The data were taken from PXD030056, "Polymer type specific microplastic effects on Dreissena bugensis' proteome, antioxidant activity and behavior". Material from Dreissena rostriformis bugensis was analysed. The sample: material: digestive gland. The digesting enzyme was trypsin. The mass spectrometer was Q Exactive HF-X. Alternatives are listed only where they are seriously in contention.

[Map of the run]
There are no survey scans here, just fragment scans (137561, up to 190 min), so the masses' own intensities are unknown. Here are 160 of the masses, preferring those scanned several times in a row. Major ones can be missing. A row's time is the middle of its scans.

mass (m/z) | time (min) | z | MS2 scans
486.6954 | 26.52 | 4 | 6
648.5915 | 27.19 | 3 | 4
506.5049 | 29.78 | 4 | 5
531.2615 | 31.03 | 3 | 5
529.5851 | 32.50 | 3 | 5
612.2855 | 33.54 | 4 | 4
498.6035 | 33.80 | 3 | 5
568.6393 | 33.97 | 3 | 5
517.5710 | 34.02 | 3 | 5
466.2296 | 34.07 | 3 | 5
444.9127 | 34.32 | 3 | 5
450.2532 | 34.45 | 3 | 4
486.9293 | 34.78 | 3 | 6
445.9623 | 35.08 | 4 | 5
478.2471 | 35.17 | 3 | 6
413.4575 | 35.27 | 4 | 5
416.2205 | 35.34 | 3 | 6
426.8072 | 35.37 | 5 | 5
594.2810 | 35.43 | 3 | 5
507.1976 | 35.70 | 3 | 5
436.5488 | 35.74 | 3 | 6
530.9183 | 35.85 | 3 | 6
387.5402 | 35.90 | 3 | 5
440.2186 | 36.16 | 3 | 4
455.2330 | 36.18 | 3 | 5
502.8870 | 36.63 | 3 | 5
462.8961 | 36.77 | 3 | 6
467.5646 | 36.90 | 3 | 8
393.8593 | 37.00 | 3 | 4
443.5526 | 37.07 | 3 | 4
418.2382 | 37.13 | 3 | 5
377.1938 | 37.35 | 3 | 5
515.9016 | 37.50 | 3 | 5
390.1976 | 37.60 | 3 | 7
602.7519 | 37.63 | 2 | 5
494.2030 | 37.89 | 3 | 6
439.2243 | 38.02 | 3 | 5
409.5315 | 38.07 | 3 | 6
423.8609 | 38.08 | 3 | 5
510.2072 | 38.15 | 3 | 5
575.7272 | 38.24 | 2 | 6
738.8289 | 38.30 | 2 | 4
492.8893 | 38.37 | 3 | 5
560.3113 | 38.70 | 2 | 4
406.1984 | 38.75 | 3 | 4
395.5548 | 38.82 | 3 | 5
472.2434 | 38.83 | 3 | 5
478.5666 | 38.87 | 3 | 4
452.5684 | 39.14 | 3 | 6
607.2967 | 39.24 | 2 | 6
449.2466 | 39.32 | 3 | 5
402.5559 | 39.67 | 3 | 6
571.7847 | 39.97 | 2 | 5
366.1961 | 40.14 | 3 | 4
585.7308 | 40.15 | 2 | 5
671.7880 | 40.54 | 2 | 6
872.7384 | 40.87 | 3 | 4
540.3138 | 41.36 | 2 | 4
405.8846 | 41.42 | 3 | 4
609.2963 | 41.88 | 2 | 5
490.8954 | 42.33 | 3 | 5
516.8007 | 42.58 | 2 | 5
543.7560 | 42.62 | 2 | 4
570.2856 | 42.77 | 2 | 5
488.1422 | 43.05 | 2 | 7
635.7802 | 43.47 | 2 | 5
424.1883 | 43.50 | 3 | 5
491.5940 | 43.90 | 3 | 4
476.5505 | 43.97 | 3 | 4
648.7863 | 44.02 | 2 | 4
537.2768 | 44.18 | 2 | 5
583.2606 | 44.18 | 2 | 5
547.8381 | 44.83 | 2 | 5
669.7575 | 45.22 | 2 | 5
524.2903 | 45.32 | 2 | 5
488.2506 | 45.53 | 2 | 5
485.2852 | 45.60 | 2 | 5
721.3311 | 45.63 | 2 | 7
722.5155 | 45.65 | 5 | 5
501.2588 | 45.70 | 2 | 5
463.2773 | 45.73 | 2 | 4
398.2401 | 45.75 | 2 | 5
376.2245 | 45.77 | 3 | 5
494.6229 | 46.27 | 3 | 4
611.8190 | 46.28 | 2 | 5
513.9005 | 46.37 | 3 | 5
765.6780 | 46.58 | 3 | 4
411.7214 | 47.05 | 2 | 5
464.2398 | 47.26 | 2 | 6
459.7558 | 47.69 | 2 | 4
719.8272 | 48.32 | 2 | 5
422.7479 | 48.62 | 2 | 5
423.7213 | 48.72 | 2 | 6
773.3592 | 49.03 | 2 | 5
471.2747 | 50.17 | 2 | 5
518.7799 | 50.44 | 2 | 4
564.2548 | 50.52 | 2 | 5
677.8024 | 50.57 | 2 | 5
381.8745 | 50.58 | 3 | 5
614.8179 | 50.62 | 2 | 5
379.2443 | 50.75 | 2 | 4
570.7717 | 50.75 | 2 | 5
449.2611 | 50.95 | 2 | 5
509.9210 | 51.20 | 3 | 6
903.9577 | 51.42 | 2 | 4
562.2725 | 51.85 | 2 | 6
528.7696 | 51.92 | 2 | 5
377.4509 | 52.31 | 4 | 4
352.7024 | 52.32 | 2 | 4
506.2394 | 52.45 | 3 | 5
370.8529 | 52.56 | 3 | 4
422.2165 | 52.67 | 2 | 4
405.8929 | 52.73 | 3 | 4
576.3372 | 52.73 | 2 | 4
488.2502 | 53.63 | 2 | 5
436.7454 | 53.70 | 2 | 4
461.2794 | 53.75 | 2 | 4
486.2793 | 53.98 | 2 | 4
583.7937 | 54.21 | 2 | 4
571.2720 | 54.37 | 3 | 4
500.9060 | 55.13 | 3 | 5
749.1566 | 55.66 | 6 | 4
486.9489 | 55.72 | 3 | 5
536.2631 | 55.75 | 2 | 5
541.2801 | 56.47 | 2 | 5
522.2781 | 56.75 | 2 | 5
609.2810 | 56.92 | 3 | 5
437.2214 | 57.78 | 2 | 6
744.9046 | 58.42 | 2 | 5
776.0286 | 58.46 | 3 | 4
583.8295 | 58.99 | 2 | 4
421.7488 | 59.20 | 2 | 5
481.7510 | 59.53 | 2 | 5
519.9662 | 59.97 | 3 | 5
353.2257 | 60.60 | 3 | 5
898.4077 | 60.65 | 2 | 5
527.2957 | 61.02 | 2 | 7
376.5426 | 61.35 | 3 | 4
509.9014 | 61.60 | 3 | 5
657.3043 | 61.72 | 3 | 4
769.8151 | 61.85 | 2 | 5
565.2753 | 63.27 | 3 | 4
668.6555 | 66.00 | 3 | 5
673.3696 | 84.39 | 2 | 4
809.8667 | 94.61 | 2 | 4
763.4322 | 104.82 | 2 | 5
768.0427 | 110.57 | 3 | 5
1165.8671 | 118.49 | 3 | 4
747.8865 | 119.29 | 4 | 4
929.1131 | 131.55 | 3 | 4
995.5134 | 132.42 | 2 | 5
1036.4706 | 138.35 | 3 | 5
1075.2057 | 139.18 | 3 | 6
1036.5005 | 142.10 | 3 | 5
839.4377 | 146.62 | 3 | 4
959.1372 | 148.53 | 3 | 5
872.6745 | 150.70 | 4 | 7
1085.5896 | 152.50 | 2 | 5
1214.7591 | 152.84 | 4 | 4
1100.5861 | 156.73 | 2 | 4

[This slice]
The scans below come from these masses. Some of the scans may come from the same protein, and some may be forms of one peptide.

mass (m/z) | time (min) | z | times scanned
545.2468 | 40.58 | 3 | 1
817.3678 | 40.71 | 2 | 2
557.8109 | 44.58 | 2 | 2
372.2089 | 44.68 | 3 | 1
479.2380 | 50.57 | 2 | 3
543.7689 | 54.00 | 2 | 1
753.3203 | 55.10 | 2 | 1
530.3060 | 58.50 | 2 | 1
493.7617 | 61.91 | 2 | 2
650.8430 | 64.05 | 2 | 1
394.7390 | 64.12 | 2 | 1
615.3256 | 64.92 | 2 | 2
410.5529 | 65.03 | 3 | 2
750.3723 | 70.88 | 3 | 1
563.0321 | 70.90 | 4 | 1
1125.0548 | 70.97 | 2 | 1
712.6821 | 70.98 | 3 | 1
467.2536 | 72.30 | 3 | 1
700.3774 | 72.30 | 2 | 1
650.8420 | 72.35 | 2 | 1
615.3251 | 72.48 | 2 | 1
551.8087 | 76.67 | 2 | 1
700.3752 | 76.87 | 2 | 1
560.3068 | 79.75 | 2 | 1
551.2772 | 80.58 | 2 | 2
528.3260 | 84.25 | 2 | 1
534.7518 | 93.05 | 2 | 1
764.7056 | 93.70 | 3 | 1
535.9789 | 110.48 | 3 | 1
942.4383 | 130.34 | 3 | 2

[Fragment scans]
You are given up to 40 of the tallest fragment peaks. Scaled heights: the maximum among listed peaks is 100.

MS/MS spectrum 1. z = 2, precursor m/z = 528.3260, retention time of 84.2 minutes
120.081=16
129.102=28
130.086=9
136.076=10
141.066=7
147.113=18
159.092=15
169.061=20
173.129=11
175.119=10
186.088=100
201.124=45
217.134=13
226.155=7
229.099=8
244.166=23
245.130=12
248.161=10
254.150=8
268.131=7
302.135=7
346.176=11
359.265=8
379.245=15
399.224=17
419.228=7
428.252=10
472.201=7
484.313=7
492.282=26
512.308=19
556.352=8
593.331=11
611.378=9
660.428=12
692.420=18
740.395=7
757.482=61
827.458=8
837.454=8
Rank 1: ANLPSTLLVK (0.99)
Protein: 15-oxoprostaglandin 13-reductase (DPMN_053665, A0A9D4HP17, Dreissena polymorpha)
Identified fragments: 147.113 (y1 +K) | 359.265 (y3 +LV) | 660.428 (y6 +STL) | 757.482 (y7 +P) | 379.245 (y7^2) | 186.088 (b2 +AN) | 129.102 (y1-H2O) | 130.086 (y1-NH3) | 169.061 (b2-NH3) | 399.224 (internal-LPST) | 512.308 (internal-PSTLL) | 611.378 (internal-PSTLLV)

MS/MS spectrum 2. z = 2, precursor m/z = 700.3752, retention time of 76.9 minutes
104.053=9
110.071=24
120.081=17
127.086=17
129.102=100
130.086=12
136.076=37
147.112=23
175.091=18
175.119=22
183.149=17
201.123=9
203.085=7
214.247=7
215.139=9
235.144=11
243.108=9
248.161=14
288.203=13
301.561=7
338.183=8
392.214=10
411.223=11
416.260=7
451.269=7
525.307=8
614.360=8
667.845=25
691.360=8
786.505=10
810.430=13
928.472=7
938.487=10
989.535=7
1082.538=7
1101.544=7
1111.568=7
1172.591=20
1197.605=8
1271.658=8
Rank 1: KVADAVEYLYTK (0.99)
Protein: 15-oxoprostaglandin 13-reductase (DPMN_053665, A0A9D4HP17, Dreissena polymorpha)
Identified fragments: 147.112 (y1 +K) | 248.161 (y2 +T) | 411.223 (y3 +Y) | 1101.544 (y9) | 1172.591 (y10 +A) | 1271.658 (y11 +V) | 989.535 (b9) | 129.102 (y1-H2O) | 130.086 (y1-NH3) | 691.360 (prec-H2O^2) | 136.076 (imm. Y)

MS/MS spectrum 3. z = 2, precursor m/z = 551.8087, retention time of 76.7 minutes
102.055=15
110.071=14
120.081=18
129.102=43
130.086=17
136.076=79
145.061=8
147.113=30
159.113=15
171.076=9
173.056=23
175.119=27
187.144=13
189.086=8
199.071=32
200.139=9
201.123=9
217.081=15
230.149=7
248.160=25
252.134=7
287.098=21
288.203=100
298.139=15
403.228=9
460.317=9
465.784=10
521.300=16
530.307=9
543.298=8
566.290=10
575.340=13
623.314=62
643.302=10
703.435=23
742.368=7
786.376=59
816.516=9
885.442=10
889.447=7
Rank 1: [Carbamyl]-ENLKDVLTK (0.90)
Protein: 15-oxoprostaglandin 13-reductase (DPMN_053665, A0A9D4HP17, Dreissena polymorpha)
Identified fragments: 147.113 (y1 +K) | 248.160 (y2 +T) | 460.317 (y4 +VL) | 575.340 (y5 +D) | 703.435 (y6 +K) | 816.516 (y7 +L) | 465.784 (y8^2 +N) | 173.056 (b1 +[Carbamyl]-E) | 287.098 (b2 +N) | 643.302 (b5 +LKD) | 742.368 (b6 +V) | 129.102 (y1-H2O) | 130.086 (y1-NH3) | 230.149 (y2-H2O) | 145.061 (a1) | 543.298 (prec-NH3^2) | 102.055 (imm. E)

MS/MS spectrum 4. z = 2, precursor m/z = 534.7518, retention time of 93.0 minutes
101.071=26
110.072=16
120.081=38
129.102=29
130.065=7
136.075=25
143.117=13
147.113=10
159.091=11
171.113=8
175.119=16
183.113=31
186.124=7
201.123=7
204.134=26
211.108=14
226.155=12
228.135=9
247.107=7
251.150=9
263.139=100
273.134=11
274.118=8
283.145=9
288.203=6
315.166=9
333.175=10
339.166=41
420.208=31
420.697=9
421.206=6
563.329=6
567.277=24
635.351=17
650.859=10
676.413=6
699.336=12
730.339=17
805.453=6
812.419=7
Rank 1: [Gln->pyro-Glu]-QVQYFSEGK (0.99)
Protein: 15-oxoprostaglandin 13-reductase (DPMN_053665, A0A9D4HP17, Dreissena polymorpha)
Identified fragments: 147.113 (y1 +K) | 204.134 (y2 +G) | 333.175 (y3 +E) | 420.208 (y4 +S) | 567.277 (y5 +F) | 730.339 (y6 +Y) | 211.108 (b2 +[Gln->pyro-Glu]-QV) | 339.166 (b3 +Q) | 129.102 (y1-H2O) | 186.124 (y2-H2O) | 315.166 (y3-H2O) | 420.697 (y7-H2O^2) | 183.113 (a2) | 228.135 (internal-VQ) | 101.071 (imm. Q) | 120.081 (imm. F) | 136.075 (imm. Y)

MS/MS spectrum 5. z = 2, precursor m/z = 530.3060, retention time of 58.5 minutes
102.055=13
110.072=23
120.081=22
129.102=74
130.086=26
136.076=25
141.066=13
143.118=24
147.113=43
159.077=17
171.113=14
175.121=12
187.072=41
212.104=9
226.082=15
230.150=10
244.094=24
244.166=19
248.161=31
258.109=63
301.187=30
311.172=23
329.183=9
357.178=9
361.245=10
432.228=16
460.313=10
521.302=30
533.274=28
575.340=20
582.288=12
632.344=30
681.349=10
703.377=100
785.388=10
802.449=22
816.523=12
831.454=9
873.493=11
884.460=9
Compared with scan 3, this peptide measures about 43.01 Da lighter. The peaks in common include that scan's y1, y2, y4, y5 and y7. Moved by the same mass: that scan's b2 to 244.094.
Rank 1: ENLKDVLTK (0.99)
Protein: 15-oxoprostaglandin 13-reductase (DPMN_053665, A0A9D4HP17, Dreissena polymorpha)
Identified fragments: 147.113 (y1 +K) | 248.161 (y2 +T) | 361.245 (y3 +L) | 460.313 (y4 +V) | 575.340 (y5 +D) | 816.523 (y7 +LK) | 244.094 (b2 +EN) | 357.178 (b3 +L) | 129.102 (y1-H2O) | 130.086 (y1-NH3) | 230.150 (y2-H2O) | 226.082 (b2-H2O) | 582.288 (b5-H2O) | 102.055 (a1) | 329.183 (a3) | 521.302 (prec-H2O^2)

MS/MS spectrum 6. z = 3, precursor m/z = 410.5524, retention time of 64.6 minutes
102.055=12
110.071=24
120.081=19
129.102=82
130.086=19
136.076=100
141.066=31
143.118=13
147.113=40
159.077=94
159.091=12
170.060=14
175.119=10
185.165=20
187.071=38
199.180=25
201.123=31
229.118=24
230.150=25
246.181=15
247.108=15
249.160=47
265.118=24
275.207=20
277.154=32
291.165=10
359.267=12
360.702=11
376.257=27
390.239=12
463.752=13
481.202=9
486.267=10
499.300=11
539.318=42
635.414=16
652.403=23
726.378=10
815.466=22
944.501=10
Rank 1: DAVEYLYTKK (0.99)
Protein: 15-oxoprostaglandin 13-reductase (DPMN_053665, A0A9D4HP17, Dreissena polymorpha)
Identified fragments: 147.113 (y1 +K) | 275.207 (y2 +K) | 376.257 (y3 +T) | 539.318 (y4 +Y) | 652.403 (y5 +L) | 815.466 (y6 +Y) | 944.501 (y7 +E) | 187.071 (b2 +DA) | 129.102 (y1-H2O) | 130.086 (y1-NH3) | 463.752 (y7-H2O^2) | 159.077 (a2) | 201.123 (internal-VE-CO) | 229.118 (internal-VE) | 230.150 (internal-TK) | 247.108 (internal-YT-H2O) | 249.160 (internal-YL-CO) | 265.118 (internal-YT) | 277.154 (internal-YL) | 102.055 (imm. E) | 136.076 (imm. Y)

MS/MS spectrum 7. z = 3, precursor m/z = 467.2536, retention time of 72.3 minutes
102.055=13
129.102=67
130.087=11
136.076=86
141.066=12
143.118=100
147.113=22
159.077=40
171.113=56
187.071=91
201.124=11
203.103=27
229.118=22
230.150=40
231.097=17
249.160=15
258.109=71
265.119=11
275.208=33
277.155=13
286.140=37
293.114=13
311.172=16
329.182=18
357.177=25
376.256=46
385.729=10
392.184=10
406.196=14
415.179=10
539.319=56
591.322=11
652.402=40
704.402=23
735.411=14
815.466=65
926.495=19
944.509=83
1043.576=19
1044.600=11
Against scan 6, the neutral mass is about 170.10 Da heavier. The peaks in common include scan 6's y1, y2, y3, y4, y5, y6 and y7. Shifted by that mass: that scan's b2 to 357.177 (b4 here).
Rank 1: VADAVEYLYTKK (0.99)
Protein: 15-oxoprostaglandin 13-reductase (DPMN_053665, A0A9D4HP17, Dreissena polymorpha)
Identified fragments: 147.113 (y1 +K) | 275.208 (y2 +K) | 376.256 (y3 +T) | 539.319 (y4 +Y) | 652.402 (y5 +L) | 815.466 (y6 +Y) | 944.509 (y7 +E) | 1043.576 (y8 +V) | 171.113 (b2 +VA) | 286.140 (b3 +D) | 357.177 (b4 +A) | 129.102 (y1-H2O) | 130.087 (y1-NH3) | 926.495 (y7-H2O) | 143.118 (a2) | 329.182 (a4) | 159.077 (internal-AD-CO) | 187.071 (internal-AD) | 201.124 (internal-VE-CO) | 229.118 (internal-VE) | 230.150 (internal-TK) | 249.160 (internal-YL-CO) | 258.109 (internal-ADA) | 265.119 (internal-YT) | 277.155 (internal-YL) | 293.114 (internal-EY) | 392.184 (internal-VEY) | 406.196 (internal-EYL) | 102.055 (imm. E) | 136.076 (imm. Y)

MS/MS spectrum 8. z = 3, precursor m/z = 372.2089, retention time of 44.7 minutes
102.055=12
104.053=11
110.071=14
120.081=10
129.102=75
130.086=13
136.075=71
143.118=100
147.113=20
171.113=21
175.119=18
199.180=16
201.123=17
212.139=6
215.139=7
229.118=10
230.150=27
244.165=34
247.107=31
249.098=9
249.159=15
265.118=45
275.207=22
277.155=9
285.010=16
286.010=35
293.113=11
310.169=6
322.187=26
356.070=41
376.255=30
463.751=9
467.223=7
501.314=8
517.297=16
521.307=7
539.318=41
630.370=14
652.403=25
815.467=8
Compared with scan 6, the neutral mass is about 115.03 Da lighter. The peaks in common include scan 6's y1, y2, y3, y4, y5 and y6.
Rank 1: AVEYLYTKK (0.99)
Protein: 15-oxoprostaglandin 13-reductase (DPMN_053665, A0A9D4HP17, Dreissena polymorpha)
Identified fragments: 147.113 (y1 +K) | 275.207 (y2 +K) | 376.255 (y3 +T) | 539.318 (y4 +Y) | 652.403 (y5 +L) | 815.467 (y6 +Y) | 171.113 (b2 +AV) | 129.102 (y1-H2O) | 130.086 (y1-NH3) | 521.307 (y4-H2O) | 463.751 (y7-H2O^2) | 143.118 (a2) | 201.123 (internal-VE-CO) | 212.139 (internal-TK-H2O) | 229.118 (internal-VE) | 230.150 (internal-TK) | 247.107 (internal-YT-H2O) | 249.159 (internal-YL-CO) | 265.118 (internal-YT) | 277.155 (internal-YL) | 293.113 (internal-EY) | 102.055 (imm. E) | 136.075 (imm. Y)

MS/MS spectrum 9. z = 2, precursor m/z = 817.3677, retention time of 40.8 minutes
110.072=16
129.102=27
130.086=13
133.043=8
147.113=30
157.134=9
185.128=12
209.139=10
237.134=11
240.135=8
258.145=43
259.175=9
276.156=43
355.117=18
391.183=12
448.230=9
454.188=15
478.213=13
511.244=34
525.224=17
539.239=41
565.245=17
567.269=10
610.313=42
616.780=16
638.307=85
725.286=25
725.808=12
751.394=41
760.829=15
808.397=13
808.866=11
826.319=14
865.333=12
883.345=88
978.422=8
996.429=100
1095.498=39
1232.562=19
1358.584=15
Rank 1: LAGC[Carbamidomethyl]HVIGTC[Carbamidomethyl]SSDEK (0.99)
Protein: 15-oxoprostaglandin 13-reductase (DPMN_053665, A0A9D4HP17, Dreissena polymorpha)
Identified fragments: 147.113 (y1 +K) | 276.156 (y2 +E) | 391.183 (y3 +D) | 478.213 (y4 +S) | 565.245 (y5 +S) | 826.319 (y7 +TC[Carbamidomethyl]) | 883.345 (y8 +G) | 996.429 (y9 +I) | 1095.498 (y10 +V) | 1232.562 (y11 +H) | 616.780 (y11^2) | 760.829 (y14^2 +AGC[Carbamidomethyl]) | 185.128 (b2 +LA) | 539.239 (b5 +GC[Carbamidomethyl]H) | 638.307 (b6 +V) | 751.394 (b7 +I) | 1358.584 (b13) | 129.102 (y1-H2O) | 130.086 (y1-NH3) | 258.145 (y2-H2O) | 865.333 (y8-H2O) | 978.422 (y9-H2O) | 157.134 (a2) | 511.244 (a5) | 610.313 (a6) | 209.139 (internal-HV-CO) | 237.134 (internal-HV) | 355.117 (internal-GC[Carbamidomethyl]H) | 454.188 (internal-GC[Carbamidomethyl]HV) | 110.072 (imm. H) | 133.043 (imm. C(cam))

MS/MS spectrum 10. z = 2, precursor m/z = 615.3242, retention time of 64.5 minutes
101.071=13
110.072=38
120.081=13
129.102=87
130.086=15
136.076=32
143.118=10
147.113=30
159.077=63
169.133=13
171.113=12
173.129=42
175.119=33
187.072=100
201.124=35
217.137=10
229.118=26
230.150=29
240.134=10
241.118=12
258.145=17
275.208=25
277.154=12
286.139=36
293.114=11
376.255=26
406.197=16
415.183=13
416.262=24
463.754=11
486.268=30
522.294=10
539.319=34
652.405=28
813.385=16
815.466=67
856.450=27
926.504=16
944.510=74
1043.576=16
Same neutral mass as scan 6, at another charge and at about the same time. Recurring here: that scan's b2, y1, y2, y3, y4, y5, y6 and y7.
Rank 1: DAVEYLYTKK (0.99)
Protein: 15-oxoprostaglandin 13-reductase (DPMN_053665, A0A9D4HP17, Dreissena polymorpha)
Identified fragments: 147.113 (y1 +K) | 275.208 (y2 +K) | 376.255 (y3 +T) | 539.319 (y4 +Y) | 652.405 (y5 +L) | 815.466 (y6 +Y) | 944.510 (y7 +E) | 1043.576 (y8 +V) | 522.294 (y8^2) | 187.072 (b2 +DA) | 286.139 (b3 +V) | 415.183 (b4 +E) | 129.102 (y1-H2O) | 130.086 (y1-NH3) | 926.504 (y7-H2O) | 463.754 (y7-H2O^2) | 159.077 (a2) | 258.145 (a3) | 143.118 (internal-AV-CO) | 171.113 (internal-AV) | 201.124 (internal-VE-CO) | 229.118 (internal-VE) | 230.150 (internal-TK) | 277.154 (internal-YL) | 293.114 (internal-EY) | 406.197 (internal-EYL) | 136.076 (imm. Y)

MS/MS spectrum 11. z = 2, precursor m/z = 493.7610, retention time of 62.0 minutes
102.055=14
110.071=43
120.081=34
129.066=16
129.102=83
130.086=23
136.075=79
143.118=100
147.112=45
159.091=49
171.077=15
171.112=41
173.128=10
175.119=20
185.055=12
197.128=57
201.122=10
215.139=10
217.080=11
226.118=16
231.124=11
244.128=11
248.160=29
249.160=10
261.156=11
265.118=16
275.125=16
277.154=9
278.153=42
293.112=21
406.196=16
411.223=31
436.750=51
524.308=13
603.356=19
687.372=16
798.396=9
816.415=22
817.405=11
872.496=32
Relative to scan 8, this peptide measures about 128.10 Da lighter. Recurring here: scan 8's b2 and y1. Moved by the same mass: scan 8's y3 to 248.160 (y2 here), y4 to 411.223 (y3 here), y5 to 524.308 (y4 here), y6 to 687.372 (y5 here).
Rank 1: AVEYLYTK (0.99)
Protein: 15-oxoprostaglandin 13-reductase (DPMN_053665, A0A9D4HP17, Dreissena polymorpha)
Identified fragments: 147.112 (y1 +K) | 248.160 (y2 +T) | 411.223 (y3 +Y) | 524.308 (y4 +L) | 687.372 (y5 +Y) | 816.415 (y6 +E) | 171.112 (b2 +AV) | 129.102 (y1-H2O) | 130.086 (y1-NH3) | 798.396 (y6-H2O) | 143.118 (a2) | 406.196 (internal-EYL) | 102.055 (imm. E) | 136.075 (imm. Y)

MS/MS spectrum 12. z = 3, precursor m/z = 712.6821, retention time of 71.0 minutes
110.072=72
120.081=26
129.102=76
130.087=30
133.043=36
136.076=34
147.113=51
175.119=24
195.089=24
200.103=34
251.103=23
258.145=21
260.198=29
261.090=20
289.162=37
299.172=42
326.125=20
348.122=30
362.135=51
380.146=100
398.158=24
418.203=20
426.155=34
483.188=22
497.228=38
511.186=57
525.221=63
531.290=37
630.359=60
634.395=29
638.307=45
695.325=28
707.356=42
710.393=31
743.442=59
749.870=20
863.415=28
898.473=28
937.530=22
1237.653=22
Rank 1: AGC[Carbamidomethyl]HVIGTC[Carbamidomethyl]SSDEKVQFLK (0.90)
Protein: 15-oxoprostaglandin 13-reductase (DPMN_053665, A0A9D4HP17, Dreissena polymorpha)
Identified fragments: 147.113 (y1 +K) | 260.198 (y2 +L) | 634.395 (y5 +VQF) | 749.870 (y13^2) | 426.155 (b4) | 525.221 (b5 +V) | 638.307 (b6 +I) | 695.325 (b7 +G) | 129.102 (y1-H2O) | 130.087 (y1-NH3) | 398.158 (a4) | 497.228 (a5) | 110.072 (imm. H) | 120.081 (imm. F) | 133.043 (imm. C(cam))

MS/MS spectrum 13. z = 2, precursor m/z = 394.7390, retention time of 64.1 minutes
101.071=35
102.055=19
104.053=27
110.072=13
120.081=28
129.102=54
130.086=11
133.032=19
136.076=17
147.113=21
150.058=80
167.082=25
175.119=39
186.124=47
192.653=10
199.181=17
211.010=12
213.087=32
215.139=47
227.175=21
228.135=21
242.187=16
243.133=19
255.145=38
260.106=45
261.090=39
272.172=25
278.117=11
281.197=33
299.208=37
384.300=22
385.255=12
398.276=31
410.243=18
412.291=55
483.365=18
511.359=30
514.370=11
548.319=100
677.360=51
Rank 1: GKIIVQM (0.99)
Protein: 15-oxoprostaglandin 13-reductase (DPMN_053665, A0A9D4HP17, Dreissena polymorpha)
Identified fragments: 150.058 (y1 +M) | 278.117 (y2 +Q) | 186.124 (b2 +GK) | 299.208 (b3 +I) | 412.291 (b4 +I) | 511.359 (b5 +V) | 260.106 (y2-H2O) | 261.090 (y2-NH3) | 281.197 (b3-H2O) | 483.365 (a5) | 101.071 (imm. Q) | 104.053 (imm. M)

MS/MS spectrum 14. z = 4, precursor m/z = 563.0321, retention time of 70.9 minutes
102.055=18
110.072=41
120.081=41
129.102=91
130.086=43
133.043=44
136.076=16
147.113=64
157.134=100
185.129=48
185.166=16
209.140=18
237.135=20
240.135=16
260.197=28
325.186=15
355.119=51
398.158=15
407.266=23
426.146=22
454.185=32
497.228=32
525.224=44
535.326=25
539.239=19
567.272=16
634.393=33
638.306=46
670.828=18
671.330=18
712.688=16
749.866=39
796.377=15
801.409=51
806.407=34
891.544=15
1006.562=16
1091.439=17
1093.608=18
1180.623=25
Against scan 12, this peptide measures about 113.07 Da heavier. The peaks in common include that scan's y1, y2, y5 and y13^2. Moved by the same mass: that scan's b4 to 539.239 (b5 here), b5 to 638.306 (b6 here).
Rank 1: LAGC[Carbamidomethyl]HVIGTC[Carbamidomethyl]SSDEKVQFLK (0.99)
Protein: 15-oxoprostaglandin 13-reductase (DPMN_053665, A0A9D4HP17, Dreissena polymorpha)
Identified fragments: 147.113 (y1 +K) | 260.197 (y2 +L) | 407.266 (y3 +F) | 535.326 (y4 +Q) | 634.393 (y5 +V) | 1006.562 (y8 +DEK) | 1180.623 (y10 +SS) | 670.828 (y11^2 +C[Carbamidomethyl]) | 749.866 (y13^2 +GT) | 806.407 (y14^2 +I) | 185.129 (b2 +LA) | 539.239 (b5 +GC[Carbamidomethyl]H) | 638.306 (b6 +V) | 129.102 (y1-H2O) | 130.086 (y1-NH3) | 157.134 (a2) | 209.140 (internal-HV-CO) | 237.135 (internal-HV) | 355.119 (internal-GC[Carbamidomethyl]H) | 454.185 (internal-GC[Carbamidomethyl]HV) | 102.055 (imm. E) | 110.072 (imm. H) | 120.081 (imm. F) | 133.043 (imm. C(cam)) | 671.330 (y11^2+i)

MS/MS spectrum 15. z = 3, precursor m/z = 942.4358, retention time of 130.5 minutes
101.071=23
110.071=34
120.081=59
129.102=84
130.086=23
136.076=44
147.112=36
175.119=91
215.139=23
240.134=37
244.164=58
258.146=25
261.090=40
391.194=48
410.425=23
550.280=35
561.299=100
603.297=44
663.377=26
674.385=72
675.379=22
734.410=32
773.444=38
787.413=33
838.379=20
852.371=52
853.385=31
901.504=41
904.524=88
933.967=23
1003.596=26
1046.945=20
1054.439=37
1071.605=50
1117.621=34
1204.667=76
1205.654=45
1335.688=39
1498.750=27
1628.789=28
Rank 1: no reliable match

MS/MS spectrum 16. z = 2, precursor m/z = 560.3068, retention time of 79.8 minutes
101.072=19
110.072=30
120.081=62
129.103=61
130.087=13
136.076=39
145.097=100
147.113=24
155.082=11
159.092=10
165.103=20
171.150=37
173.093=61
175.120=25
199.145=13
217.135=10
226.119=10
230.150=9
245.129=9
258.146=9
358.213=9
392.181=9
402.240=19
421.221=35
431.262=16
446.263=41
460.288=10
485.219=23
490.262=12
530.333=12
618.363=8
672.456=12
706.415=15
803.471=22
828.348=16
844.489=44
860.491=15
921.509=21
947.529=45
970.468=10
Rank 1: TASGPFIGLEK (0.99)
Protein: 15-oxoprostaglandin 13-reductase (DPMN_053665, A0A9D4HP17, Dreissena polymorpha)
Identified fragments: 147.113 (y1 +K) | 446.263 (y4 +GLE) | 706.415 (y6 +FI) | 803.471 (y7 +P) | 402.240 (y7^2) | 860.491 (y8 +G) | 947.529 (y9 +S) | 173.093 (b2 +TA) | 129.103 (y1-H2O) | 130.087 (y1-NH3) | 258.146 (y2-H2O) | 155.082 (b2-H2O) | 145.097 (a2) | 217.135 (internal-PF-CO) | 245.129 (internal-PF) | 358.213 (internal-PFI) | 120.081 (imm. F)

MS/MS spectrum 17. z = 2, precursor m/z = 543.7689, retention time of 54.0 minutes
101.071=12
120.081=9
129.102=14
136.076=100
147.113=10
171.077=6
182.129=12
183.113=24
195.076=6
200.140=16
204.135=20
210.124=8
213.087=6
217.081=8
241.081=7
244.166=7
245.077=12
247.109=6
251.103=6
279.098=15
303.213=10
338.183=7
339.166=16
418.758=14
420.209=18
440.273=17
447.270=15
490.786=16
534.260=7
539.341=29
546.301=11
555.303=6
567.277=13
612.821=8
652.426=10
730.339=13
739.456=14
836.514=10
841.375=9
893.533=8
Rank 1: QVQYFSEGK with an M+1 precursor (0.99)
Protein: 15-oxoprostaglandin 13-reductase (DPMN_053665, A0A9D4HP17, Dreissena polymorpha)
Identified fragments: 147.113 (y1 +K) | 204.135 (y2 +G) | 420.209 (y4 +SE) | 567.277 (y5 +F) | 730.339 (y6 +Y) | 129.102 (y1-H2O) | 841.375 (y7-NH3) | 210.124 (b2-H2O) | 338.183 (b3-H2O) | 339.166 (b3-NH3) | 101.071 (a1) | 200.140 (a2) | 534.260 (prec-H2O^2) | 217.081 (internal-SE) | 120.081 (imm. F) | 136.076 (imm. Y)

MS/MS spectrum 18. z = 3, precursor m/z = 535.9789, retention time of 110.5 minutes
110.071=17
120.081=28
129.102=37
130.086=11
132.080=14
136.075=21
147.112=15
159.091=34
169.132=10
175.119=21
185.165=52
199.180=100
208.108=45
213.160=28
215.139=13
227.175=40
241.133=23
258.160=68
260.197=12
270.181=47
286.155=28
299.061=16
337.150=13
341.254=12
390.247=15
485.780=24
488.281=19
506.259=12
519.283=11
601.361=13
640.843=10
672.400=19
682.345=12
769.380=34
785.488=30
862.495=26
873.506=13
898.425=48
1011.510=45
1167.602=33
Rank 1: LIVIGVIESYES[Formyl]KK (0.85)
Protein: 15-oxoprostaglandin 13-reductase (DPMN_053665, A0A9D4HP17, Dreissena polymorpha)
Identified fragments: 147.112 (y1 +K) | 519.283 (y4 +ES[Formyl]K) | 682.345 (y5 +Y) | 769.380 (y6 +S) | 898.425 (y7 +E) | 1011.510 (y8 +I) | 506.259 (y8^2) | 1167.602 (y10 +GV) | 640.843 (y11^2 +I) | 227.175 (b2 +LI) | 129.102 (y1-H2O) | 130.086 (y1-NH3) | 199.180 (a2) | 136.075 (imm. Y)

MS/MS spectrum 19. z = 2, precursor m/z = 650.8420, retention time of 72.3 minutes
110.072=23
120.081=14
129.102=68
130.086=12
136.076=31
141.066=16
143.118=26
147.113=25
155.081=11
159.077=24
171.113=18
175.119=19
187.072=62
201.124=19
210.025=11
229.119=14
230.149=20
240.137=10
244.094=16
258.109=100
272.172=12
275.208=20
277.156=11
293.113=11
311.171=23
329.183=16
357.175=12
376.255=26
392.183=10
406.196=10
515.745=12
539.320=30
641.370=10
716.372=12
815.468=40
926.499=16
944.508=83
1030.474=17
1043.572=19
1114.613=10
Against scan 6, this peptide measures about 71.03 Da heavier. Shared peaks include that scan's y1, y2, y3, y4, y6 and y7. Moved by the same mass: that scan's b2 to 258.109 (b3 here).
Rank 1: ADAVEYLYTKK (0.99)
Protein: 15-oxoprostaglandin 13-reductase (DPMN_053665, A0A9D4HP17, Dreissena polymorpha)
Identified fragments: 147.113 (y1 +K) | 275.208 (y2 +K) | 376.255 (y3 +T) | 539.320 (y4 +Y) | 815.468 (y6 +YL) | 944.508 (y7 +E) | 1043.572 (y8 +V) | 1114.613 (y9 +A) | 187.072 (b2 +AD) | 258.109 (b3 +A) | 357.175 (b4 +V) | 129.102 (y1-H2O) | 130.086 (y1-NH3) | 926.499 (y7-H2O) | 159.077 (a2) | 329.183 (a4) | 143.118 (internal-AV-CO) | 171.113 (internal-AV) | 201.124 (internal-VE-CO) | 229.119 (internal-VE) | 230.149 (internal-TK) | 277.156 (internal-YL) | 293.113 (internal-EY) | 392.183 (internal-VEY) | 406.196 (internal-EYL) | 136.076 (imm. Y)

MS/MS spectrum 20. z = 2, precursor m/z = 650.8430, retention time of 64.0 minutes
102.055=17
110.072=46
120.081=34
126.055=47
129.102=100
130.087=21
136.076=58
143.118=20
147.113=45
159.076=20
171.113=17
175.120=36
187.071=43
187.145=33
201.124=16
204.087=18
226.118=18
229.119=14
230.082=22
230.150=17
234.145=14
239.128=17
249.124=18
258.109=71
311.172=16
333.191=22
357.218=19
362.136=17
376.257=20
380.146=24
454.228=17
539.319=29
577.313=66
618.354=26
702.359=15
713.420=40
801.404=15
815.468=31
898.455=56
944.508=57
Same precursor as scan 19, but 8 min earlier. The peaks in common include that scan's b2, b3, y1, y3, y4, y6 and y7.
Rank 1: ADAVEYLYTKK (0.99)
Protein: 15-oxoprostaglandin 13-reductase (DPMN_053665, A0A9D4HP17, Dreissena polymorpha)
Identified fragments: 147.113 (y1 +K) | 376.257 (y3 +TK) | 539.319 (y4 +Y) | 815.468 (y6 +YL) | 944.508 (y7 +E) | 187.071 (b2 +AD) | 258.109 (b3 +A) | 129.102 (y1-H2O) | 130.087 (y1-NH3) | 159.076 (a2) | 102.055 (imm. E) | 136.076 (imm. Y)

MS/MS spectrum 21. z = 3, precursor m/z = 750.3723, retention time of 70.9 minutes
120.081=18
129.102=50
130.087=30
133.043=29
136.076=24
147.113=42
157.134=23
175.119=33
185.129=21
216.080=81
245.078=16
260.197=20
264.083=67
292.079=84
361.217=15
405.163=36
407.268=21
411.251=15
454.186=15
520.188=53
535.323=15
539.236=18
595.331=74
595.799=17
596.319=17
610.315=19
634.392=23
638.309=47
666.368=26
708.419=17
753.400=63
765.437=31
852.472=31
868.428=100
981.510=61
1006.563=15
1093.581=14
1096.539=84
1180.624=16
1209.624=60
The same neutral mass as scan 14, in a different charge state and at about the same time. The peaks in common include that scan's b6, y1, y2, y3, y4, y5, y8 and y10.
Rank 1: LAGC[Carbamidomethyl]HVIGTC[Carbamidomethyl]SSDEKVQFLK (0.99)
Protein: 15-oxoprostaglandin 13-reductase (DPMN_053665, A0A9D4HP17, Dreissena polymorpha)
Identified fragments: 147.113 (y1 +K) | 260.197 (y2 +L) | 407.268 (y3 +F) | 535.323 (y4 +Q) | 634.392 (y5 +V) | 1006.563 (y8 +DEK) | 1093.581 (y9 +S) | 1180.624 (y10 +S) | 185.129 (b2 +LA) | 539.236 (b5 +GC[Carbamidomethyl]H) | 638.309 (b6 +V) | 129.102 (y1-H2O) | 130.087 (y1-NH3) | 157.134 (a2) | 610.315 (a6) | 454.186 (internal-GC[Carbamidomethyl]HV) | 120.081 (imm. F) | 133.043 (imm. C(cam))

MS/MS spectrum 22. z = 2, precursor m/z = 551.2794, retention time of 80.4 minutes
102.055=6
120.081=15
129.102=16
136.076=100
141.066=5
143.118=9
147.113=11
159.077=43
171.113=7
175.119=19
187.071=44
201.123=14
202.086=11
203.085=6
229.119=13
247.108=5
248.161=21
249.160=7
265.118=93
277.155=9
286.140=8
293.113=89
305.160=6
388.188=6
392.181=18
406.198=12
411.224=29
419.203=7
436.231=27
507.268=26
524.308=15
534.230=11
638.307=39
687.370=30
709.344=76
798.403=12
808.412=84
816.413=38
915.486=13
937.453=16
Compared with scan 11, this peptide measures about 115.04 Da heavier. The peaks in common include that scan's y1, y2, y3, y4, y5 and y6.
Rank 1: DAVEYLYTK (0.99)
Protein: 15-oxoprostaglandin 13-reductase (DPMN_053665, A0A9D4HP17, Dreissena polymorpha)
Identified fragments: 147.113 (y1 +K) | 248.161 (y2 +T) | 411.224 (y3 +Y) | 524.308 (y4 +L) | 687.370 (y5 +Y) | 816.413 (y6 +E) | 915.486 (y7 +V) | 187.071 (b2 +DA) | 286.140 (b3 +V) | 129.102 (y1-H2O) | 798.403 (y6-H2O) | 159.077 (a2) | 388.188 (internal-EYL-H2O) | 392.181 (internal-VEY) | 406.198 (internal-EYL) | 102.055 (imm. E) | 136.076 (imm. Y)

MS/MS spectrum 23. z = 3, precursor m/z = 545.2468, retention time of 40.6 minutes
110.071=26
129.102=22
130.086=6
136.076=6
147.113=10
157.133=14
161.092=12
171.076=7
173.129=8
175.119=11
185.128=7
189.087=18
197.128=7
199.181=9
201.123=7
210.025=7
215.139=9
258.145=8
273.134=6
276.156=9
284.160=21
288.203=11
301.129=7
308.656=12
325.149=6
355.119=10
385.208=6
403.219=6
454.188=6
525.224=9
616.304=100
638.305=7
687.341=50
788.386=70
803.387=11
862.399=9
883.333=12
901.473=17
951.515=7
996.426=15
The same neutral mass as scan 9, at another charge and at about the same time. Shared peaks include that scan's b2, b6, y1, y2 and y9.
Rank 1: LAGC[Carbamidomethyl]HVIGTC[Carbamidomethyl]SSDEK (0.90)
Protein: 15-oxoprostaglandin 13-reductase (DPMN_053665, A0A9D4HP17, Dreissena polymorpha)
Identified fragments: 147.113 (y1 +K) | 276.156 (y2 +E) | 996.426 (y9) | 185.128 (b2 +LA) | 638.305 (b6) | 129.102 (y1-H2O) | 130.086 (y1-NH3) | 258.145 (y2-H2O) | 157.133 (a2) | 110.071 (imm. H)

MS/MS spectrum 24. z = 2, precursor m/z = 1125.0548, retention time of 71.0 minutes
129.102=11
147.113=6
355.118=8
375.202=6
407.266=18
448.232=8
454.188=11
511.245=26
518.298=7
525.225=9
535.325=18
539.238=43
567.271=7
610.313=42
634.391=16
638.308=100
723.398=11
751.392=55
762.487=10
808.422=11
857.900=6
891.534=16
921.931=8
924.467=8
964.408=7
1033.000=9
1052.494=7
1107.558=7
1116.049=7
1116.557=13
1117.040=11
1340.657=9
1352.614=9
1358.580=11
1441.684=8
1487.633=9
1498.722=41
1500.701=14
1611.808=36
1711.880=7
The same neutral mass as scan 21, in a different charge state and at about the same time. Recurring here: scan 21's b5, b6, y1, y3, y4 and y5.
Rank 1: LAGC[Carbamidomethyl]HVIGTC[Carbamidomethyl]SSDEKVQFLK (0.99)
Protein: 15-oxoprostaglandin 13-reductase (DPMN_053665, A0A9D4HP17, Dreissena polymorpha)
Identified fragments: 147.113 (y1 +K) | 407.266 (y3 +FL) | 535.325 (y4 +Q) | 634.391 (y5 +V) | 762.487 (y6 +K) | 891.534 (y7 +E) | 1340.657 (y11) | 1441.684 (y12 +T) | 1498.722 (y13 +G) | 1611.808 (y14 +I) | 924.467 (y16^2 +HV) | 1033.000 (y18^2 +GC[Carbamidomethyl]) | 539.238 (b5) | 638.308 (b6 +V) | 751.392 (b7 +I) | 808.422 (b8 +G) | 1358.580 (b13) | 1487.633 (b14 +E) | 857.900 (b16^2 +KV) | 921.931 (b17^2 +Q) | 129.102 (y1-H2O) | 518.298 (y4-NH3) | 511.245 (a5) | 610.313 (a6) | 723.398 (a7) | 1116.049 (prec-H2O^2) | 1116.557 (prec-NH3^2) | 355.118 (internal-GC[Carbamidomethyl]H) | 375.202 (internal-VQF) | 454.188 (internal-GC[Carbamidomethyl]HV)

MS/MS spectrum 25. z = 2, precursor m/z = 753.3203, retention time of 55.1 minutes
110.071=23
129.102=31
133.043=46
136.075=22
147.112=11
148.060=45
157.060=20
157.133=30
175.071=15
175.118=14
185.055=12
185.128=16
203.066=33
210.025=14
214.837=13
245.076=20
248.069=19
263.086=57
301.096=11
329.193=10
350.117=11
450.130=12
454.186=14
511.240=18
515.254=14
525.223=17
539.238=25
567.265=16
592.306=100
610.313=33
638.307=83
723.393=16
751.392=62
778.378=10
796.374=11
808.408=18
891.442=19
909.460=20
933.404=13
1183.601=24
Relative to scan 23, this peptide measures about 128.09 Da lighter. Shared peaks include that scan's b2 and b6. Moved by the same mass: that scan's y2 to 148.060 (y1 here).
Rank 1: LAGC[Carbamidomethyl]HVIGTC[Carbamidomethyl]SSDE (0.99)
Protein: 15-oxoprostaglandin 13-reductase (DPMN_053665, A0A9D4HP17, Dreissena polymorpha)
Identified fragments: 148.060 (y1 +E) | 263.086 (y2 +D) | 350.117 (y3 +S) | 185.128 (b2 +LA) | 539.238 (b5 +GC[Carbamidomethyl]H) | 638.307 (b6 +V) | 751.392 (b7 +I) | 808.408 (b8 +G) | 909.460 (b9 +T) | 245.076 (y2-H2O) | 891.442 (b9-H2O) | 157.133 (a2) | 511.240 (a5) | 610.313 (a6) | 723.393 (a7) | 157.060 (internal-SS-H2O) | 175.071 (internal-SS) | 185.055 (internal-SD-H2O) | 203.066 (internal-SD) | 248.069 (internal-C[Carbamidomethyl]S) | 450.130 (internal-C[Carbamidomethyl]SSD) | 454.186 (internal-GC[Carbamidomethyl]HV) | 110.071 (imm. H) | 133.043 (imm. C(cam))

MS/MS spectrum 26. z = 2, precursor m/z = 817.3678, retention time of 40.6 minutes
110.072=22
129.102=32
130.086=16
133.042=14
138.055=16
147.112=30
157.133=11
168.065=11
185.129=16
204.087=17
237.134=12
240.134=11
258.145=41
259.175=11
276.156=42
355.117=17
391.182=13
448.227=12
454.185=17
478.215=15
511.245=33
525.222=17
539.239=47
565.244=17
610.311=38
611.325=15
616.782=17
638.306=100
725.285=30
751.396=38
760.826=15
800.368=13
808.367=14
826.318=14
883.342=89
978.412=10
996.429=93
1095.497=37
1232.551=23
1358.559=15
Same precursor as scan 9 and at about the same time. Recurring here: scan 9's y5, y7, y8, y9, y10, y11, y11^2 and y14^2.
Rank 1: LAGC[Carbamidomethyl]HVIGTC[Carbamidomethyl]SSDEK (0.99)
Protein: 15-oxoprostaglandin 13-reductase (DPMN_053665, A0A9D4HP17, Dreissena polymorpha)
Identified fragments: 147.112 (y1 +K) | 276.156 (y2 +E) | 391.182 (y3 +D) | 478.215 (y4 +S) | 565.244 (y5 +S) | 725.285 (y6 +C[Carbamidomethyl]) | 826.318 (y7 +T) | 883.342 (y8 +G) | 996.429 (y9 +I) | 1095.497 (y10 +V) | 1232.551 (y11 +H) | 616.782 (y11^2) | 760.826 (y14^2 +AGC[Carbamidomethyl]) | 185.129 (b2 +LA) | 539.239 (b5 +GC[Carbamidomethyl]H) | 638.306 (b6 +V) | 751.396 (b7 +I) | 129.102 (y1-H2O) | 130.086 (y1-NH3) | 258.145 (y2-H2O) | 978.412 (y9-H2O) | 157.133 (a2) | 511.245 (a5) | 610.311 (a6) | 808.367 (prec-H2O^2) | 237.134 (internal-HV) | 355.117 (internal-GC[Carbamidomethyl]H) | 454.185 (internal-GC[Carbamidomethyl]HV) | 110.072 (imm. H) | 133.042 (imm. C(cam))

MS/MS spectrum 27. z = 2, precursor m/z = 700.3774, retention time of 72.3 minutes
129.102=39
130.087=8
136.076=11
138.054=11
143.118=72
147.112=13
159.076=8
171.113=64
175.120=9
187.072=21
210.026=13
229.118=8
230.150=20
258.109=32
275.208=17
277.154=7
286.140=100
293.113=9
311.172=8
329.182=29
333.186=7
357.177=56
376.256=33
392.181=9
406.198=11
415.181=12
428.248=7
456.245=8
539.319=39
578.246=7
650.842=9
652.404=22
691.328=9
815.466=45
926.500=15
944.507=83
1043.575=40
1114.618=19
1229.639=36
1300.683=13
Same neutral mass as scan 7, at another charge and at about the same time. Recurring here: scan 7's y1, y2, y3, y4, y5, y6, y7 and y8.
Rank 1: VADAVEYLYTKK (0.99)
Protein: 15-oxoprostaglandin 13-reductase (DPMN_053665, A0A9D4HP17, Dreissena polymorpha)
Identified fragments: 147.112 (y1 +K) | 275.208 (y2 +K) | 376.256 (y3 +T) | 539.319 (y4 +Y) | 652.404 (y5 +L) | 815.466 (y6 +Y) | 944.507 (y7 +E) | 1043.575 (y8 +V) | 1114.618 (y9 +A) | 1229.639 (y10 +D) | 1300.683 (y11 +A) | 650.842 (y11^2) | 171.113 (b2 +VA) | 286.140 (b3 +D) | 357.177 (b4 +A) | 456.245 (b5 +V) | 129.102 (y1-H2O) | 130.087 (y1-NH3) | 926.500 (y7-H2O) | 143.118 (a2) | 329.182 (a4) | 428.248 (a5) | 159.076 (internal-AD-CO) | 187.072 (internal-AD) | 229.118 (internal-VE) | 230.150 (internal-TK) | 258.109 (internal-ADA) | 277.154 (internal-YL) | 293.113 (internal-EY) | 392.181 (internal-VEY) | 406.198 (internal-EYL) | 415.181 (internal-DAVE) | 136.076 (imm. Y)

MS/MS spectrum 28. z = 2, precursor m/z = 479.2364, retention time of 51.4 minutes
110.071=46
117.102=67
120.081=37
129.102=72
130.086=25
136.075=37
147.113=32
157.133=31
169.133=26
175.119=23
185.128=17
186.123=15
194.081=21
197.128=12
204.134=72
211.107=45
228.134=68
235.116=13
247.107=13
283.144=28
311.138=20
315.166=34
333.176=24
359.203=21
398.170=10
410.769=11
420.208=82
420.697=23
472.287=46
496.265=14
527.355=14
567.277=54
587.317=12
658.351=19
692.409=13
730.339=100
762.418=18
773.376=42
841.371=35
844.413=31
Compared with scan 4, this peptide measures about 111.03 Da lighter. The peaks in common include that scan's y1, y2, y3, y4, y5 and y6. Moved by the same mass: scan 4's b3 to 228.134 (b2 here).
Rank 1: VQYFSEGK (0.99)
Protein: 15-oxoprostaglandin 13-reductase (DPMN_053665, A0A9D4HP17, Dreissena polymorpha)
Identified fragments: 147.113 (y1 +K) | 204.134 (y2 +G) | 333.176 (y3 +E) | 420.208 (y4 +S) | 567.277 (y5 +F) | 730.339 (y6 +Y) | 228.134 (b2 +VQ) | 129.102 (y1-H2O) | 130.086 (y1-NH3) | 186.123 (y2-H2O) | 315.166 (y3-H2O) | 841.371 (y7-NH3) | 420.697 (y7-H2O^2) | 211.107 (b2-NH3) | 283.144 (internal-YF-CO) | 311.138 (internal-YF) | 398.170 (internal-YFS) | 120.081 (imm. F) | 136.075 (imm. Y)

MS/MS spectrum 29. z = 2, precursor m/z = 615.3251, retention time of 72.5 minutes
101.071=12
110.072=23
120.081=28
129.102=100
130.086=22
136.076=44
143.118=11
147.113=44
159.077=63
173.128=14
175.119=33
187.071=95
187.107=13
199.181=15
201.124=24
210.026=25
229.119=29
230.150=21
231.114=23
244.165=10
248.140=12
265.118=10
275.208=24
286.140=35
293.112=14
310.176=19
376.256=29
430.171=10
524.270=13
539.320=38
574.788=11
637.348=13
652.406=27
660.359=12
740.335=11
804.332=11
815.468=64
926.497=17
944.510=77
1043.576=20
The same neutral mass as scan 6, in a different charge state, but 8 min later. Recurring here: that scan's b2, y1, y2, y3, y4, y5, y6 and y7.
Rank 1: DAVEYLYTKK (0.99)
Protein: 15-oxoprostaglandin 13-reductase (DPMN_053665, A0A9D4HP17, Dreissena polymorpha)
Identified fragments: 147.113 (y1 +K) | 275.208 (y2 +K) | 376.256 (y3 +T) | 539.320 (y4 +Y) | 652.406 (y5 +L) | 815.468 (y6 +Y) | 944.510 (y7 +E) | 1043.576 (y8 +V) | 187.071 (b2 +DA) | 286.140 (b3 +V) | 129.102 (y1-H2O) | 130.086 (y1-NH3) | 926.497 (y7-H2O) | 159.077 (a2) | 201.124 (internal-VE-CO) | 229.119 (internal-VE) | 230.150 (internal-TK) | 265.118 (internal-YT) | 293.112 (internal-EY) | 136.076 (imm. Y)

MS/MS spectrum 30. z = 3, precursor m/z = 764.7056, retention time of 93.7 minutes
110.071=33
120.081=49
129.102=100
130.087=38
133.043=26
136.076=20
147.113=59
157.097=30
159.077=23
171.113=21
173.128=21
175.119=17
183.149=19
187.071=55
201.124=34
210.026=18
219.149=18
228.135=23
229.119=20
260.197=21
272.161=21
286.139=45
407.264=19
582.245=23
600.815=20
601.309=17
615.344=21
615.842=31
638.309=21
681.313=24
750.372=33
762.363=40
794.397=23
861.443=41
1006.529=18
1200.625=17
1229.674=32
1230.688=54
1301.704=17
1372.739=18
Rank 1: [Carbamyl]-LAGC[Carbamidomethyl]HVIGTC[Carbamidomethyl]SSDEKVQFLK (0.40)
Protein: 15-oxoprostaglandin 13-reductase (DPMN_053665, A0A9D4HP17, Dreissena polymorpha), if the peptide is right
Identified fragments: 147.113 (y1 +K) | 260.197 (y2 +L) | 407.264 (y3 +F) | 157.097 (b1 +[Carbamyl]-L) | 228.135 (b2 +A) | 582.245 (b5 +GC[Carbamidomethyl]H) | 681.313 (b6 +V) | 794.397 (b7 +I) | 130.087 (y1-NH3) | 129.102 (a1) | 272.161 (internal-IGT) | 110.071 (imm. H) | 120.081 (imm. F) | 133.043 (imm. C(cam))

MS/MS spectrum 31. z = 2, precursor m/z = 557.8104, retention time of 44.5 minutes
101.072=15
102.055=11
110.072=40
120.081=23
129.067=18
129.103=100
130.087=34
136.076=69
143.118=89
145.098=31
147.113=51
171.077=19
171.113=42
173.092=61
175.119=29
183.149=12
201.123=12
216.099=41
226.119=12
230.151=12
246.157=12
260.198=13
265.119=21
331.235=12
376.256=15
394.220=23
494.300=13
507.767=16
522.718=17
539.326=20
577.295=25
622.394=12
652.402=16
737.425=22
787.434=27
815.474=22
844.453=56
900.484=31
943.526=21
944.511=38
Same neutral mass as scan 8, at another charge and at about the same time. The peaks in common include that scan's b2, y1, y3, y5 and y6.
Rank 1: AVEYLYTKK (0.99)
Protein: 15-oxoprostaglandin 13-reductase (DPMN_053665, A0A9D4HP17, Dreissena polymorpha)
Identified fragments: 147.113 (y1 +K) | 376.256 (y3 +TK) | 652.402 (y5 +LY) | 815.474 (y6 +Y) | 944.511 (y7 +E) | 171.113 (b2 +AV) | 129.103 (y1-H2O) | 130.087 (y1-NH3) | 143.118 (a2) | 102.055 (imm. E) | 136.076 (imm. Y)

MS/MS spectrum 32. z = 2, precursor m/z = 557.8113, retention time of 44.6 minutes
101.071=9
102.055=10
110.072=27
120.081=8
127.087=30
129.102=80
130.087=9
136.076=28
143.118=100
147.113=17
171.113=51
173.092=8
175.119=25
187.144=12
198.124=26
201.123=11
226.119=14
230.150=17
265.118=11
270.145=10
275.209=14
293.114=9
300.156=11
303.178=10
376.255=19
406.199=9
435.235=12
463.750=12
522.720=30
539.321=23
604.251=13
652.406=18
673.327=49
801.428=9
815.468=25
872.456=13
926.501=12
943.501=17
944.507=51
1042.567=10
The same precursor as scan 31 and at about the same time. Recurring here: scan 31's b2, y1, y3, y5, y6 and y7.
Rank 1: AVEYLYTKK (0.99)
Protein: 15-oxoprostaglandin 13-reductase (DPMN_053665, A0A9D4HP17, Dreissena polymorpha)
Identified fragments: 147.113 (y1 +K) | 275.209 (y2 +K) | 376.255 (y3 +T) | 539.321 (y4 +Y) | 652.406 (y5 +L) | 815.468 (y6 +Y) | 944.507 (y7 +E) | 171.113 (b2 +AV) | 300.156 (b3 +E) | 129.102 (y1-H2O) | 130.087 (y1-NH3) | 926.501 (y7-H2O) | 463.750 (y7-H2O^2) | 143.118 (a2) | 230.150 (internal-TK) | 265.118 (internal-YT) | 293.114 (internal-EY) | 406.199 (internal-EYL) | 102.055 (imm. E) | 136.076 (imm. Y)

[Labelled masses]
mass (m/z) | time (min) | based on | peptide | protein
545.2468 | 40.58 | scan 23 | LAGC[Carbamidomethyl]HVIGTC[Carbamidomethyl]SSDEK | 15-oxoprostaglandin 13-reductase (A0A9D4HP17)
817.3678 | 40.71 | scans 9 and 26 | LAGC[Carbamidomethyl]HVIGTC[Carbamidomethyl]SSDEK | 15-oxoprostaglandin 13-reductase (A0A9D4HP17)
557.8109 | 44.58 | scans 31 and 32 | AVEYLYTKK | 15-oxoprostaglandin 13-reductase (A0A9D4HP17)
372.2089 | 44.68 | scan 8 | AVEYLYTKK | 15-oxoprostaglandin 13-reductase (A0A9D4HP17)
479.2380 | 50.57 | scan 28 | VQYFSEGK | 15-oxoprostaglandin 13-reductase (A0A9D4HP17)
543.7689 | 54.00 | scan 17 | QVQYFSEGK with an M+1 precursor | 15-oxoprostaglandin 13-reductase (A0A9D4HP17)
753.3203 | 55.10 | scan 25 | LAGC[Carbamidomethyl]HVIGTC[Carbamidomethyl]SSDE | 15-oxoprostaglandin 13-reductase (A0A9D4HP17)
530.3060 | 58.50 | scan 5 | ENLKDVLTK | 15-oxoprostaglandin 13-reductase (A0A9D4HP17)
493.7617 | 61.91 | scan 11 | AVEYLYTK | 15-oxoprostaglandin 13-reductase (A0A9D4HP17)
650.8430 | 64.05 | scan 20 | ADAVEYLYTKK | 15-oxoprostaglandin 13-reductase (A0A9D4HP17)
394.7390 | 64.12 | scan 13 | GKIIVQM | 15-oxoprostaglandin 13-reductase (A0A9D4HP17)
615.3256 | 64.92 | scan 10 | DAVEYLYTKK | 15-oxoprostaglandin 13-reductase (A0A9D4HP17)
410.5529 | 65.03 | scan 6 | DAVEYLYTKK | 15-oxoprostaglandin 13-reductase (A0A9D4HP17)
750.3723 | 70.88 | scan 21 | LAGC[Carbamidomethyl]HVIGTC[Carbamidomethyl]SSDEKVQFLK | 15-oxoprostaglandin 13-reductase (A0A9D4HP17)
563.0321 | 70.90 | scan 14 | LAGC[Carbamidomethyl]HVIGTC[Carbamidomethyl]SSDEKVQFLK | 15-oxoprostaglandin 13-reductase (A0A9D4HP17)
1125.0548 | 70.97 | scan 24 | LAGC[Carbamidomethyl]HVIGTC[Carbamidomethyl]SSDEKVQFLK | 15-oxoprostaglandin 13-reductase (A0A9D4HP17)
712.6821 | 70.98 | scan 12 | AGC[Carbamidomethyl]HVIGTC[Carbamidomethyl]SSDEKVQFLK | 15-oxoprostaglandin 13-reductase (A0A9D4HP17)
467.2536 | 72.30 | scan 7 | VADAVEYLYTKK | 15-oxoprostaglandin 13-reductase (A0A9D4HP17)
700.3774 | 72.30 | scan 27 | VADAVEYLYTKK | 15-oxoprostaglandin 13-reductase (A0A9D4HP17)
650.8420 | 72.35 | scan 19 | ADAVEYLYTKK | 15-oxoprostaglandin 13-reductase (A0A9D4HP17)
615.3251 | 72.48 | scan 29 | DAVEYLYTKK | 15-oxoprostaglandin 13-reductase (A0A9D4HP17)
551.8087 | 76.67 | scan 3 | [Carbamyl]-ENLKDVLTK | 15-oxoprostaglandin 13-reductase (A0A9D4HP17)
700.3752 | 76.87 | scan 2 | KVADAVEYLYTK | 15-oxoprostaglandin 13-reductase (A0A9D4HP17)
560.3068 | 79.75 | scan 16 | TASGPFIGLEK | 15-oxoprostaglandin 13-reductase (A0A9D4HP17)
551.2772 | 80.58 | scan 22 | DAVEYLYTK | 15-oxoprostaglandin 13-reductase (A0A9D4HP17)
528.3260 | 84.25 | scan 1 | ANLPSTLLVK | 15-oxoprostaglandin 13-reductase (A0A9D4HP17)
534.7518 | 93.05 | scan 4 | [Gln->pyro-Glu]-QVQYFSEGK | 15-oxoprostaglandin 13-reductase (A0A9D4HP17)
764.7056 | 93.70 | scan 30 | [Carbamyl]-LAGC[Carbamidomethyl]HVIGTC[Carbamidomethyl]SSDEKVQFLK (only a guess) | 15-oxoprostaglandin 13-reductase (A0A9D4HP17), if the peptide is right
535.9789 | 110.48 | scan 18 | LIVIGVIESYES[Formyl]KK | 15-oxoprostaglandin 13-reductase (A0A9D4HP17)
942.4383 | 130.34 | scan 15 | unassigned | -

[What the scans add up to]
- Scans 1, 2, 3, 4, 5, 6, 7, 8, 9, 10, 11, 12, 13, 14, 16, 17, 18, 19, 20, 21, 22, 23, 24, 25, 26, 27, 28, 29, 31 and 32: 18 peptides of 15-oxoprostaglandin 13-reductase (DPMN_053665, A0A9D4HP17, Dreissena polymorpha). These scans cover residues 168-187, 200-208, 239-252, 261-270, 293-301, 312-334 and 337-343 of its 343 residues. Scan 30 may belong here too.